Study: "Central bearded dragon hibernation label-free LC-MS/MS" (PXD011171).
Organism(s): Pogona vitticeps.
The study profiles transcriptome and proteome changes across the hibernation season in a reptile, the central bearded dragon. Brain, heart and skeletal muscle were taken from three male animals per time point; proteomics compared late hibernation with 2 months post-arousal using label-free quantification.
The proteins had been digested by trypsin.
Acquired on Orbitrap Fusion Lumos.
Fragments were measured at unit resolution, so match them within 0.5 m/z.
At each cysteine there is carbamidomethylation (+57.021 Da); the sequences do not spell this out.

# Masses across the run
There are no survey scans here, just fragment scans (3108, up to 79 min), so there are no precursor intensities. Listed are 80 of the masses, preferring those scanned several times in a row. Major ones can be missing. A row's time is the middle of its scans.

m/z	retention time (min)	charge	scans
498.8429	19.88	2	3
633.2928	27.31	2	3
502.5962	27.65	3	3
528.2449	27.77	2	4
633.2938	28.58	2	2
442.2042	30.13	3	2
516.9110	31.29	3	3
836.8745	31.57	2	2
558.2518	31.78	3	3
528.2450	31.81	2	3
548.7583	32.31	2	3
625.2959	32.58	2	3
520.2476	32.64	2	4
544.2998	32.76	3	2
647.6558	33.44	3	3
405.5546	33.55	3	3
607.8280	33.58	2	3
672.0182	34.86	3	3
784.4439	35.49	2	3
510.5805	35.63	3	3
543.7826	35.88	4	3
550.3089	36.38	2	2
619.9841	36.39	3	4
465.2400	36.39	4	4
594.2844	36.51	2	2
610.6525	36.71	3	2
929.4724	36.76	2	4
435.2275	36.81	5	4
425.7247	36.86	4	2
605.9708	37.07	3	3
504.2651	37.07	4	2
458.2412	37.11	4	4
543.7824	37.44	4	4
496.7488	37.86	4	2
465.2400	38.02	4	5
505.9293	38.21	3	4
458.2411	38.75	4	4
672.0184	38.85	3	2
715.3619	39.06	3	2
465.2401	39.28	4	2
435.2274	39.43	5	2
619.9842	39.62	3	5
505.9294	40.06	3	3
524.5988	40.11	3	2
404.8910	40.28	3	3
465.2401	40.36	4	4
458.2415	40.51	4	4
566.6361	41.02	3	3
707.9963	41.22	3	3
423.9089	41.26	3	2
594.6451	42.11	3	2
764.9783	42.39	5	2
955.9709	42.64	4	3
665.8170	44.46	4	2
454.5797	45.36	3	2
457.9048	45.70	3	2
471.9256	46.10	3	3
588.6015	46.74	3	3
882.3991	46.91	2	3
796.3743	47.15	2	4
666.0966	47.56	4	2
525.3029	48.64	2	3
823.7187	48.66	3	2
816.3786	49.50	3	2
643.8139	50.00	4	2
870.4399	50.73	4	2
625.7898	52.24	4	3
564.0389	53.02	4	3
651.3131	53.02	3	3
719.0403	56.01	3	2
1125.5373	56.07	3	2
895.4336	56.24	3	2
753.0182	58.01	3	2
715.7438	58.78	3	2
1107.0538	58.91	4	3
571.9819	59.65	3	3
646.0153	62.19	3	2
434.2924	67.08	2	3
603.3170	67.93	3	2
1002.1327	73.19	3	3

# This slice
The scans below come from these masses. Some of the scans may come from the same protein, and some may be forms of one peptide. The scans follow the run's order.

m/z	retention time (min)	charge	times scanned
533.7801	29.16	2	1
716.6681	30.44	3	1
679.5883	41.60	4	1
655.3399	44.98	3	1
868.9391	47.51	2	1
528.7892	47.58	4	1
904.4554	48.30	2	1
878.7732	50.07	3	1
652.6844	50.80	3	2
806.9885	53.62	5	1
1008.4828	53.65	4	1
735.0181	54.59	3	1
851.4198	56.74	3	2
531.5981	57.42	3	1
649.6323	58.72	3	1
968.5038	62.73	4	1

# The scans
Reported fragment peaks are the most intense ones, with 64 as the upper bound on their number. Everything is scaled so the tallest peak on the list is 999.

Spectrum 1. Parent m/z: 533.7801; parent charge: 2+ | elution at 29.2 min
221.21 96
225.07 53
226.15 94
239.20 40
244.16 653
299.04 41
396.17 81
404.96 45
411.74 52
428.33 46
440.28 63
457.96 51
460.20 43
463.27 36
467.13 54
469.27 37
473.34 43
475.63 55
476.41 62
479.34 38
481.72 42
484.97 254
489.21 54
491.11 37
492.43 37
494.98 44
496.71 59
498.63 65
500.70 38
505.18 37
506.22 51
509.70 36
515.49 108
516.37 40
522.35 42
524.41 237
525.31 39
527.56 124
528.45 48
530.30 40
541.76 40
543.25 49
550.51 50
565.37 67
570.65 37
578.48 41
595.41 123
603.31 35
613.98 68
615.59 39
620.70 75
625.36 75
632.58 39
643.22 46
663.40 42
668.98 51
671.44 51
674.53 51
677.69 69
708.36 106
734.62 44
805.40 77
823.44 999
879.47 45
Fragment annotation:
- y2, 244.16
- y5, 543.25
- y6, 671.44
- b3, 396.17
- b4, 524.41
- b5, 595.41
- b6, 708.36
- b7, 823.44
- y2-H2O, 226.15
- b4-H2O, 506.22
- b7-H2O, 805.40
Proposed peptide: (ac)-SEHKALDPK
Chance of being right: 0.99

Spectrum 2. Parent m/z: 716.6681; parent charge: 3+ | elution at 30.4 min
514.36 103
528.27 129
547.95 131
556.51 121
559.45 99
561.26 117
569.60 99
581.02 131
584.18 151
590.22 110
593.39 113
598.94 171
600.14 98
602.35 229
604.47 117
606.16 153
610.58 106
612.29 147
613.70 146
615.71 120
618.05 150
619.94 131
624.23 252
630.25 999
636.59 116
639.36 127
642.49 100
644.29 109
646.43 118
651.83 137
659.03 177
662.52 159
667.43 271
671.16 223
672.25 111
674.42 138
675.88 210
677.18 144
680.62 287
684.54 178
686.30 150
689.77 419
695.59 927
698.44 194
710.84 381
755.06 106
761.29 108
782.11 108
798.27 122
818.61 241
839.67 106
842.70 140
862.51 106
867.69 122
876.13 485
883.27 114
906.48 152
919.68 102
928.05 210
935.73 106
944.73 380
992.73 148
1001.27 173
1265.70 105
Fragment annotation:
- y8, 906.48
- y10 2+, 561.26
- y12, 1265.70
- y14 2+, 761.29
- y15 2+, 818.61
- y16 2+, 876.13
- y17 2+, 944.73
- y17 3+, 630.25
- b7, 883.27
- b9 2+, 514.36
- b17 2+, 928.05
- y18 2+ or b18 2+, 1001.27
- precursor-H2O 3+, 710.84
Proposed peptide: M(ox)LHDNQQGSSQPRQSGSFK
Chance of being right: 0.99

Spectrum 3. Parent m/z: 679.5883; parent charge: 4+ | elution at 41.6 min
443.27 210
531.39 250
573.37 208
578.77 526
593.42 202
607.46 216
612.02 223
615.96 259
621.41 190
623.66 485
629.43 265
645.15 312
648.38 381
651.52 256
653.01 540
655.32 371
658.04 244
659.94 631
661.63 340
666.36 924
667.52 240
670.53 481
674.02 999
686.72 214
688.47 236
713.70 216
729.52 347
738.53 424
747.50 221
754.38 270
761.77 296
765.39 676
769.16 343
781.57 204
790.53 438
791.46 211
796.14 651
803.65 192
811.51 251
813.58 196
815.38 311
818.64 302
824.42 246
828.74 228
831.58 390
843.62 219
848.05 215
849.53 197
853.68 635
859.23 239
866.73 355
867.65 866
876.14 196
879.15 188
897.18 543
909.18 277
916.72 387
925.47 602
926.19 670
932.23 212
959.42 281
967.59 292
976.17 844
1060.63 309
Fragment annotation:
- y5, 531.39
- y9, 831.58
- y10, 959.42
- y11, 1060.63
- y13 2+, 623.66
- y14 2+, 674.02
- y15 2+, 738.53
- y16 2+, 796.14
- y17 2+, 853.68
- y18 2+, 897.18
- y19 2+, 925.47
- y20 2+, 976.17
- b6, 666.36
- b7, 765.39
- b16 2+, 828.74
- b17 2+, 879.15
- y9-H2O, 813.58
- b7-H2O, 747.50
- b8-NH3, 849.53
- b19 3+ or b6-H2O, 648.38
- b6 isotope, 667.52
Proposed peptide: TKGSYEVTGSDDETGKTQGSGVLLASK
Chance of being right: 0.99

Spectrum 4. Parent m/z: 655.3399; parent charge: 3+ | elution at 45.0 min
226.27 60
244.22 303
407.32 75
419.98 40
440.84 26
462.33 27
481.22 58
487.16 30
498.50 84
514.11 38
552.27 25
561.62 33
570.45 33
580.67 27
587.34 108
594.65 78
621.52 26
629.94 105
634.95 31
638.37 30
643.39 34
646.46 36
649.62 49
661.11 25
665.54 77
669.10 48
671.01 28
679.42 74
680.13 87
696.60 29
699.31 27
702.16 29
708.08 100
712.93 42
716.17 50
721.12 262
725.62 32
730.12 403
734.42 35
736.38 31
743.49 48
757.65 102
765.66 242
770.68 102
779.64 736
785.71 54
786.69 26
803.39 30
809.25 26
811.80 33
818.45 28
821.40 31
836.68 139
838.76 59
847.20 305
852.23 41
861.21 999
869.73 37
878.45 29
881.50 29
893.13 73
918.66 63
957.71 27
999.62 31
Fragment annotation:
- y2, 244.22
- y3, 407.32
- y13 2+, 725.62
- b11 2+, 629.94
- b12 2+, 679.42
- b13 2+, 730.12
- b14 2+, 779.64
- b15 2+, 861.21
- b4-NH3, 498.50
- b13-H2O 2+, 721.12
- b14-H2O 2+, 770.68
Proposed peptide: ARMRPPEGYEAVTVYPK
Chance of being right: 0.95

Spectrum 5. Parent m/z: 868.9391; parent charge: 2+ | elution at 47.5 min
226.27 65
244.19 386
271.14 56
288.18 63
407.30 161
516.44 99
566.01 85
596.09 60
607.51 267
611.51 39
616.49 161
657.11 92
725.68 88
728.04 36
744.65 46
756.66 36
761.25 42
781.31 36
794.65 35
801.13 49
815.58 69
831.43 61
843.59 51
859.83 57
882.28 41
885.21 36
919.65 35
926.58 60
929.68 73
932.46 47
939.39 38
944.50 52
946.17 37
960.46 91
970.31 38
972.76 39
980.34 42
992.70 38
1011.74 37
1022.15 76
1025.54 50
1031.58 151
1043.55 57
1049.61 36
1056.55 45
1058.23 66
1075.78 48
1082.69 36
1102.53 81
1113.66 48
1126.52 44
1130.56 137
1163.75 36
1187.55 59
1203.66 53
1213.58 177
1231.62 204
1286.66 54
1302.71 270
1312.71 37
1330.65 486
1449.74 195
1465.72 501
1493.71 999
Against scan 4, this peptide measures about 227.13 Da lighter. Recurring here: that scan's y2, y3 and y13 2+. Moved by the same mass, divided by the ion's charge: scan 4's b11 2+ to 516.44 (b9 2+ here), b12 2+ to 566.01 (b10 2+ here), b13 2+ to 616.49 (b11 2+ here).
Fragment annotation:
- y2, 244.19
- y3, 407.30
- y5, 607.51
- y10, 1126.52
- y13, 1449.74
- y13 2+, 725.68
- b2, 288.18
- b7, 831.43
- b8, 960.46
- b9, 1031.58
- b9 2+, 516.44
- b10, 1130.56
- b10 2+, 566.01
- b11, 1231.62
- b11 2+, 616.49
- b12, 1330.65
- b13, 1493.71
- y2-H2O, 226.27
- b2-NH3, 271.14
- b10-NH3, 1113.66
- b11-H2O, 1213.58
- b12-H2O, 1312.71
- a8, 932.46
- a10, 1102.53
- a11, 1203.66
- a12, 1302.71
- a13, 1465.72
Proposed peptide: MRPPEGYEAVTVYPK
Chance of being right: 0.99

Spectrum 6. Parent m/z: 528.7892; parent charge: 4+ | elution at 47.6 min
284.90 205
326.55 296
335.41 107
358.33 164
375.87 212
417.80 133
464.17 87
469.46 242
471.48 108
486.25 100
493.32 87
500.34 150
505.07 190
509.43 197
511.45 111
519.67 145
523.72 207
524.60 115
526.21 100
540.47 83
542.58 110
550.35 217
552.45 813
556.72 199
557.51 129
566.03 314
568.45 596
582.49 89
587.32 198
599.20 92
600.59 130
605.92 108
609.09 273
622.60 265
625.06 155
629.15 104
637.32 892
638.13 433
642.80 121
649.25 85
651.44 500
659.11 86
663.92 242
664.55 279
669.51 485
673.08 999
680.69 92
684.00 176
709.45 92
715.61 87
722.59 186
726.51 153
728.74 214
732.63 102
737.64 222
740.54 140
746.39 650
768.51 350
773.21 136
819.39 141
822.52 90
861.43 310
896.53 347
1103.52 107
Fragment annotation:
- y4, 550.35
- y5, 649.25
- y6, 746.39
- y7, 861.43
- y10, 1103.52
- y10 2+, 552.45
- y11 2+, 609.09
- y12 2+, 637.32
- y13 2+, 673.08
- y14 2+, 722.59
- b5, 469.46
- b6, 568.45
- b6 2+, 284.90
- b7, 669.51
- b7 2+, 335.41
- b8, 768.51
- b10, 896.53
- b15 2+, 684.00
- b16 2+, 732.63
- b7-H2O, 651.44
- y15 2+ or b17-H2O 2+, 773.21
- y16 2+ or b9-NH3, 822.52
Proposed peptide: RAGIAVTVAGLGGKDPVQCSR
Chance of being right: 0.99

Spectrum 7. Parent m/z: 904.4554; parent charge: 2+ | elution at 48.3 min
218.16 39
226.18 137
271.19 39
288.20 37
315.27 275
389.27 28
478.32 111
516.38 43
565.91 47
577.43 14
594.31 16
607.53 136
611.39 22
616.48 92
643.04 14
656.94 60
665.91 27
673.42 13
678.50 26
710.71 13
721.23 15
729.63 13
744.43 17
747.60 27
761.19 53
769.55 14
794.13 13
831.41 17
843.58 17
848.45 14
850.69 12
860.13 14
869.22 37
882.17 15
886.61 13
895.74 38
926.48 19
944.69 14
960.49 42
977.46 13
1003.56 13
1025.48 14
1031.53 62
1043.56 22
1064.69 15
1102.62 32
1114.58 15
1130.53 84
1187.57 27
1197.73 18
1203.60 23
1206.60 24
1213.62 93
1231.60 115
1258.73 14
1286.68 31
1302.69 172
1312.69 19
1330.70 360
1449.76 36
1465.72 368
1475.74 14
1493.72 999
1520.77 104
Against scan 5, this peptide measures about 71.03 Da heavier. The peaks in common include that scan's b9, b9 2+, b10, b10 2+, b11, b11 2+, b12 and b13. Shifted by that mass, divided by the ion's charge: scan 5's y2 to 315.27 (y3 here), y3 to 478.32 (y4 here), y5 to 678.50 (y6 here), y13 to 1520.77 (y14 here), y13 2+ to 761.19 (y14 2+ here).
Fragment annotation:
- y2, 218.16
- y3, 315.27
- y4, 478.32
- y5, 577.43
- y6, 678.50
- y14, 1520.77
- y14 2+, 761.19
- b2, 288.20
- b5, 611.39
- b8, 960.49
- b9, 1031.53
- b9 2+, 516.38
- b10, 1130.53
- b10 2+, 565.91
- b11, 1231.60
- b11 2+, 616.48
- b12, 1330.70
- b12 2+, 665.91
- b13, 1493.72
- b13 2+, 747.60
- b2-NH3, 271.19
- b5-NH3, 594.31
- b11-H2O, 1213.62
- b11-H2O 2+, 607.53
- b12-H2O, 1312.69
- b13-H2O, 1475.74
- a10, 1102.62
- a11, 1203.60
- a12, 1302.69
- a13, 1465.72
- precursor-H2O 2+, 895.74
Proposed peptide: MRPPEGYEAVTVYPKA
Chance of being right: 0.99

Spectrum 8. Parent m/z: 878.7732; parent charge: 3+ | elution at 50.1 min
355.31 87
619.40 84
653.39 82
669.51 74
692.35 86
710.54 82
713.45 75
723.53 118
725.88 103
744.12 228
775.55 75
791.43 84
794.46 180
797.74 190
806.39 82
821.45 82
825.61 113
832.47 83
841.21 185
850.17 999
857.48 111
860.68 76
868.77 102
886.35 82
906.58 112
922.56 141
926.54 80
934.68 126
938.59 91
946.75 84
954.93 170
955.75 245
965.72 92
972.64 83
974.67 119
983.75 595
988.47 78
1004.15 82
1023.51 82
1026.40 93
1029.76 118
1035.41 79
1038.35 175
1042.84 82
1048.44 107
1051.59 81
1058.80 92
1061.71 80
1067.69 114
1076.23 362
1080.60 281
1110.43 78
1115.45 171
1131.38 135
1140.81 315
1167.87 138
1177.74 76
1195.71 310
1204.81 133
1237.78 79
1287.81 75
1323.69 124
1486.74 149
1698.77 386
Fragment annotation:
- y5, 723.53
- y6, 794.46
- y7, 922.56
- y8, 1023.51
- y9, 1080.60
- y10, 1195.71
- y11, 1323.69
- y12, 1486.74
- y12 2+, 744.12
- y14, 1698.77
- y14 2+, 850.17
- y15 2+, 906.58
- y16 2+, 954.93
- y17 2+, 983.75
- y19 2+, 1076.23
- y20 2+, 1140.81
- y21 2+, 1204.81
- b3, 355.31
- b6, 669.51
- y10-H2O, 1177.74
- y11-H2O 2+, 653.39
- y17-H2O 2+, 974.67
- b15 2+ or b8-NH3, 806.39
- y22 3+ or y14-H2O 2+, 841.21
Proposed peptide: ILQEGQGPLPDYQDGTKATFHYR
Chance of being right: 0.99

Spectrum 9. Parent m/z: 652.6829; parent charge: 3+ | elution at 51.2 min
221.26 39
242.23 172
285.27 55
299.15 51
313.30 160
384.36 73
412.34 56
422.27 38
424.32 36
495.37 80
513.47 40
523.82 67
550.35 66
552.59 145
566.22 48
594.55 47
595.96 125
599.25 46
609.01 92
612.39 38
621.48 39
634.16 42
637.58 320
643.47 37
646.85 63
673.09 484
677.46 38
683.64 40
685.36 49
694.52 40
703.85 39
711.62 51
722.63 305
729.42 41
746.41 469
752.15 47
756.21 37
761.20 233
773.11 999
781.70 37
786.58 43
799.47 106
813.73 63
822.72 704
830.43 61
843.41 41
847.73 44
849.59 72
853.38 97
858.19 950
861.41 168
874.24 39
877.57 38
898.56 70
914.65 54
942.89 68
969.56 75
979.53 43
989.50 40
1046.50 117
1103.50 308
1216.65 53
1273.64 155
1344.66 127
Against scan 6, the neutral mass is about 156.10 Da lighter. The peaks in common include that scan's y6, y7, y10, y10 2+, y11 2+, y12 2+, y13 2+ and y14 2+. Moved by the same mass: that scan's b5 to 313.30 (b4 here), b6 to 412.34 (b5 here), b8 to 612.39 (b7 here).
Fragment annotation:
- y3, 422.27
- y4, 550.35
- y6, 746.41
- y7, 861.41
- y8, 989.50
- y9, 1046.50
- y9 2+, 523.82
- y10, 1103.50
- y10 2+, 552.59
- y11, 1216.65
- y11 2+, 609.01
- y12, 1273.64
- y12 2+, 637.58
- y13, 1344.66
- y13 2+, 673.09
- y14 2+, 722.63
- y15 2+, 773.11
- y16 2+, 822.72
- y17 2+, 858.19
- y18 2+, 914.65
- b3, 242.23
- b4, 313.30
- b5, 412.34
- b7, 612.39
- b10, 853.38
- b16 2+, 703.85
- y6-NH3, 729.42
- y7-H2O, 843.41
- y8 2+ or b6-H2O, 495.37
Proposed peptide: AGIAVTVAGLGGKDPVQCSR
Chance of being right: 0.99

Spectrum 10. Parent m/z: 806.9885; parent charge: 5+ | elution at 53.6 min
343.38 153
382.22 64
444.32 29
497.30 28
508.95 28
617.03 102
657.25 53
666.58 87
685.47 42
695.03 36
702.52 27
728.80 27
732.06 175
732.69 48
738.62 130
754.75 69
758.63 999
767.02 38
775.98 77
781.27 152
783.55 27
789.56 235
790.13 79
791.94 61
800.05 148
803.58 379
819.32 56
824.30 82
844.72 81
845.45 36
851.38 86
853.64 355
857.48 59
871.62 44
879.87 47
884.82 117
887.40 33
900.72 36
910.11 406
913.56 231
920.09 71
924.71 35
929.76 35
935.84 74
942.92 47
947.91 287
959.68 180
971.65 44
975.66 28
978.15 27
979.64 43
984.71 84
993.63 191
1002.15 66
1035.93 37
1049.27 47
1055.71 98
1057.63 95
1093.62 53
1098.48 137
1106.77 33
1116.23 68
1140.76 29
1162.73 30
Fragment annotation:
- y6, 685.47
- y6 2+, 343.38
- y8, 887.40
- y11 2+, 617.03
- y12 2+, 666.58
- y14 2+, 789.56
- y15 2+, 853.64
- y16 2+, 910.11
- y17 2+, 959.68
- y20 2+, 1140.76
- y29 3+, 1055.71
- b3, 382.22
- b4, 497.30
- b18 2+, 993.63
- b19 2+, 1057.63
- b20 3+, 738.62
- b18-H2O 2+, 984.71
- y13 2+ or y19 3+, 732.06
- precursor-H2O 5+, 803.58
Proposed peptide: MLHDNQQGSSQPRQSGSFKVLQDMVSEESDGRPVTR
Chance of being right: 0.99

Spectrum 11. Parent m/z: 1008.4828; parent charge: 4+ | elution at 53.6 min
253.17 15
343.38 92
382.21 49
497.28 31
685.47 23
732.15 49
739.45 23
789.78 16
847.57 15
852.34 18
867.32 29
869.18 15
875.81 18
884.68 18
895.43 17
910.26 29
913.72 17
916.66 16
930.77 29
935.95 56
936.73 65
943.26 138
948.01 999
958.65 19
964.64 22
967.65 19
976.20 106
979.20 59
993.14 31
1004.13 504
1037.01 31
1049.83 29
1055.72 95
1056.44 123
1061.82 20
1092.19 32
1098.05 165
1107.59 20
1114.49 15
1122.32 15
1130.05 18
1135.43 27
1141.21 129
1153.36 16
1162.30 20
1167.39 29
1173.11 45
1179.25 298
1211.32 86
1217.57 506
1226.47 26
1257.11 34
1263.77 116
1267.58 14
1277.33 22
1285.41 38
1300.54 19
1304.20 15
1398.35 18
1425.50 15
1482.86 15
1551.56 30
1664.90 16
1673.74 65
The same neutral mass as scan 10, in a different charge state and at about the same time. The peaks in common include scan 10's b3, b4, y6, y6 2+, y16 2+ and y29 3+.
Fragment annotation:
- y6, 685.47
- y6 2+, 343.38
- y16 2+, 910.26
- y25 3+, 935.95
- y29 3+, 1055.72
- y32 3+, 1179.25
- y33 3+, 1217.57
- b3, 382.21
- b4, 497.28
- b6, 739.45
- b7, 867.32
- b11, 1226.47
- b23 2+, 1285.41
- b30 2+, 1673.74
- y33-H2O 3+, 1211.32
- b20-H2O 2+, 1098.05
- precursor-H2O 4+, 1004.13
Proposed peptide: MLHDNQQGSSQPRQSGSFKVLQDMVSEESDGRPVTR
Chance of being right: 0.90

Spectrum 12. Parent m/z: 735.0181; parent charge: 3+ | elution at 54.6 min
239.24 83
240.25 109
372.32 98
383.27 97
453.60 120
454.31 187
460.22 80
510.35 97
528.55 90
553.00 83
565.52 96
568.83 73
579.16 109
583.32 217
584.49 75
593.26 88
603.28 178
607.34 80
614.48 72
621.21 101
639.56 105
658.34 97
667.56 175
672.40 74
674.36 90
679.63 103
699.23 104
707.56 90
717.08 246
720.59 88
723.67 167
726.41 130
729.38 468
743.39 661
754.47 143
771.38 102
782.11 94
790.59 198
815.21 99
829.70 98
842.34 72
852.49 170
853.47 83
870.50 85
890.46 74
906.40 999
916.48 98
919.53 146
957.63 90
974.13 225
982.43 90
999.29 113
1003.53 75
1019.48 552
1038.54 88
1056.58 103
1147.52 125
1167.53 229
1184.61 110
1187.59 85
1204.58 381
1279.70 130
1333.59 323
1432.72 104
Fragment annotation:
- y3, 383.27
- y4, 454.31
- y5, 583.32
- y6, 743.39
- y6 2+, 372.32
- y7, 906.40
- y8, 1019.48
- y8 2+, 510.35
- y9, 1147.52
- y10, 1204.58
- y11, 1333.59
- y11 2+, 667.56
- y12, 1432.72
- y12 2+, 717.08
- y13 2+, 790.59
- y16 2+, 974.13
- b6, 771.38
- b7, 870.50
- b9, 1056.58
- b10, 1184.61
- b10 2+, 593.26
- y10-NH3, 1187.59
- y11-H2O 2+, 658.34
- b4-NH3, 460.22
- b5-NH3, 607.34
- b6-NH3, 754.47
- b7-H2O, 852.49
- b8-NH3, 982.43
- b10-NH3, 1167.53
- b11-H2O, 1279.70
- b4 2+ or b2-H2O, 239.24
- precursor-H2O 3+, 729.38
- y5 isotope, 584.49
Proposed peptide: QKGYFFVEGQLYCEAHAR
Chance of being right: 0.99

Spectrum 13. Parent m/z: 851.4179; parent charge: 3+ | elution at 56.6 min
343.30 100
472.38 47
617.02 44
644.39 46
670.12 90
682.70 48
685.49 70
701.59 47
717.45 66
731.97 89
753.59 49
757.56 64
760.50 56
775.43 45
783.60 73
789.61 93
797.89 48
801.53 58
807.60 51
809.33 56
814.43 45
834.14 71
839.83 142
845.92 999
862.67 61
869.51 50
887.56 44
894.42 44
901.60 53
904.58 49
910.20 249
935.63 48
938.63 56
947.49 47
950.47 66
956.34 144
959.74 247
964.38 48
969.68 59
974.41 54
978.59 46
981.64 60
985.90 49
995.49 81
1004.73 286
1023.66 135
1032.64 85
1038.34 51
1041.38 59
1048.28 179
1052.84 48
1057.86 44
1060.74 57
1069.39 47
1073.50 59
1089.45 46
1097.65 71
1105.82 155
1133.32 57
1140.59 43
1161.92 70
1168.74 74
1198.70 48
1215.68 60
Relative to scan 10, the neutral mass is about 1478.67 Da lighter. The peaks in common include that scan's y6, y8, y14 2+, y16 2+, y17 2+ and y20 2+.
Fragment annotation:
- y4, 472.38
- y6, 685.49
- y8, 887.56
- y14 2+, 789.61
- y16 2+, 910.20
- y17 2+, 959.74
- y18 2+, 1023.66
- y20 2+, 1140.59
- y8-H2O, 869.51
- b10-NH3, 1073.50
- y6 2+ or b4-NH3, 343.30
- y13 2+ or y19 3+, 731.97
Proposed peptide: QSGSFKVLQDMVSEESDGRPVTR
Chance of being right: 0.99

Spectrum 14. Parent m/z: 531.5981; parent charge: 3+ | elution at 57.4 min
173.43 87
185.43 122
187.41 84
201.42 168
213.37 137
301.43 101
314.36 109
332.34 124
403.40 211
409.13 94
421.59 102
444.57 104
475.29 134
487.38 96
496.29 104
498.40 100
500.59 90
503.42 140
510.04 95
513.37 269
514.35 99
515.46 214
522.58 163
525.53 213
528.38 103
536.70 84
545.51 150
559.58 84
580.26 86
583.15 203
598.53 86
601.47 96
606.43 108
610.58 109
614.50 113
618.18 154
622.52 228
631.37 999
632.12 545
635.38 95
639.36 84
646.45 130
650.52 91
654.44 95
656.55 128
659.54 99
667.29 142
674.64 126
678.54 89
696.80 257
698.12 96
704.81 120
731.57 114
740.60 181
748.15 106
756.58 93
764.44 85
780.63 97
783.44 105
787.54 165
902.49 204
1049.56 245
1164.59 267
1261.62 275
Fragment annotation:
- y6, 656.55
- y7, 787.54
- y8, 902.49
- y9, 1049.56
- y9 2+, 525.53
- y11, 1261.62
- y11 2+, 631.37
- y11 3+, 421.59
- y12 2+, 696.80
- y13 2+, 740.60
- b3, 332.34
- y10 2+ or b10 2+, 583.15
- y10 or b10, 1164.59
Proposed peptide: ISMPDFDMNLKGPK
Chance of being right: 0.99

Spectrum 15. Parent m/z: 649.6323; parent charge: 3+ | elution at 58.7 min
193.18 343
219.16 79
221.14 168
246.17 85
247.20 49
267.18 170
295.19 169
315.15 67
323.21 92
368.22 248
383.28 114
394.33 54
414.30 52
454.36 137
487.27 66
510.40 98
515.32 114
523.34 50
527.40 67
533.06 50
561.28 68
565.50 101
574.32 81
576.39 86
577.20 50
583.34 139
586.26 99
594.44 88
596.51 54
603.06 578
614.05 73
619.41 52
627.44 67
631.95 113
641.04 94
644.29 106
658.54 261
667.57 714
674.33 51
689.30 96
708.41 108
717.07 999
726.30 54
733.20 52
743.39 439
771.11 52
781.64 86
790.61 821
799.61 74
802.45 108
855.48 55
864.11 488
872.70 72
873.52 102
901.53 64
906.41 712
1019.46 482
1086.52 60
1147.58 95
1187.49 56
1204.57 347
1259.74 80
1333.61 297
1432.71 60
Relative to scan 12, this peptide measures about 256.16 Da lighter. Shared peaks include that scan's y8, y8 2+, y9, y11, y11 2+, y12, y12 2+ and y13 2+. Shifted by that mass: that scan's b6 to 515.32 (b4 here).
Fragment annotation:
- y2, 246.17
- y3, 383.28
- y4, 454.36
- y5, 583.34
- y7, 906.41
- y8, 1019.46
- y8 2+, 510.40
- y9, 1147.58
- y9 2+, 574.32
- y11, 1333.61
- y11 2+, 667.57
- y12, 1432.71
- y12 2+, 717.07
- y13 2+, 790.61
- y13 3+, 527.40
- y14 2+, 864.11
- y14 3+, 576.39
- b2, 221.14
- b3, 368.22
- b4, 515.32
- y6-NH3, 726.30
- y9-H2O 2+, 565.50
- y11-H2O 2+, 658.54
- y13-H2O 2+, 781.64
- a2, 193.18
- a4, 487.27
- y10 2+ or b10 2+, 603.06
- y6 or b6, 743.39
- y10 or b10, 1204.57
Proposed peptide: GYFFVEGQLYCEAHAR
Chance of being right: 0.99

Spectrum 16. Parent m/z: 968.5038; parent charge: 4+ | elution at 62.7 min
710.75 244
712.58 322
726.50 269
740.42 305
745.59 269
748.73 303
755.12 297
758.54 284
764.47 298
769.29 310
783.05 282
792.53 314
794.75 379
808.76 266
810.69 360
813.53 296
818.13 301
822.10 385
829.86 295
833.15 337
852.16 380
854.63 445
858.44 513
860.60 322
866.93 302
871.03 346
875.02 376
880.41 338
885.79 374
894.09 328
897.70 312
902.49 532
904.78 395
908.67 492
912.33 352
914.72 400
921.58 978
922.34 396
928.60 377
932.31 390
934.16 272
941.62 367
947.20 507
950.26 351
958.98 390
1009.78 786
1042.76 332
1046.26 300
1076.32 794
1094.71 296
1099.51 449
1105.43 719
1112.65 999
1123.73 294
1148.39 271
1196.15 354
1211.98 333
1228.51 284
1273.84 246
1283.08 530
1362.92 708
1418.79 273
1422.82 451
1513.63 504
Fragment annotation:
- y8, 902.49
- y10, 1112.65
- y13, 1422.82
- y24 2+, 1283.08
- y25 2+, 1362.92
- y28 2+, 1513.63
- y35 3+, 1228.51
- b20 2+, 1009.78
- y10-H2O, 1094.71
- b25 2+ or y24-H2O 2+, 1273.84
Proposed peptide: STPSSVSTVSTICPTELKAATKMAPNVPLEMELPGVK
Chance of being right: 0.90

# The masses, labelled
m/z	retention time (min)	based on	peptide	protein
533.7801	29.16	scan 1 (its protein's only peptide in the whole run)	(ac)-SEHKALDPK	PPP3CA (rests on one peptide)
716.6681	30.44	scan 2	M(ox)LHDNQQGSSQPRQSGSFK	PDLIM3
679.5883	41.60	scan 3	TKGSYEVTGSDDETGKTQGSGVLLASK	AHNAK
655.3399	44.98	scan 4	ARMRPPEGYEAVTVYPK	PDLIM3
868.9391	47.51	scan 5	MRPPEGYEAVTVYPK	PDLIM3
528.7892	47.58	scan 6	RAGIAVTVAGLGGKDPVQCSR	PARK7
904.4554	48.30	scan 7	MRPPEGYEAVTVYPKA	PDLIM3
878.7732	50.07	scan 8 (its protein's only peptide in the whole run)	ILQEGQGPLPDYQDGTKATFHYR	AIP (rests on one peptide)
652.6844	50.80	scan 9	AGIAVTVAGLGGKDPVQCSR	PARK7
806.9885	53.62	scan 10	MLHDNQQGSSQPRQSGSFKVLQDMVSEESDGRPVTR	PDLIM3
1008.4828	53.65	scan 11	MLHDNQQGSSQPRQSGSFKVLQDMVSEESDGRPVTR	PDLIM3
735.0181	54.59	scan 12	QKGYFFVEGQLYCEAHAR	PDLIM3
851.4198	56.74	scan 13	QSGSFKVLQDMVSEESDGRPVTR	PDLIM3
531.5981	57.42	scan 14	ISMPDFDMNLKGPK	AHNAK
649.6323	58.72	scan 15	GYFFVEGQLYCEAHAR	PDLIM3
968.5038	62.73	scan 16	STPSSVSTVSTICPTELKAATKMAPNVPLEMELPGVK	PDLIM3

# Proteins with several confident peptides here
- Scans 2, 4, 5, 7, 10, 11, 12, 13, 15 and 16: 9 peptides of PDZ and LIM domain protein 3 (PDLIM3, A0A6J0UD35). These scans cover residues 148-184, 236-271 and 328-363 of its 363 residues.
- Scans 3 and 14: 2 peptides of Neuroblast differentiation-associated protein AHNAK (AHNAK, A0ABM5F573). These scans cover residues 3610-3623 and 5559-5585 of its 5616 residues.
- Scans 6 and 9: 2 peptides of protein deglycase (PARK7, A0A6J0U6X8). These scans cover residues 28-48 of its 189 residues.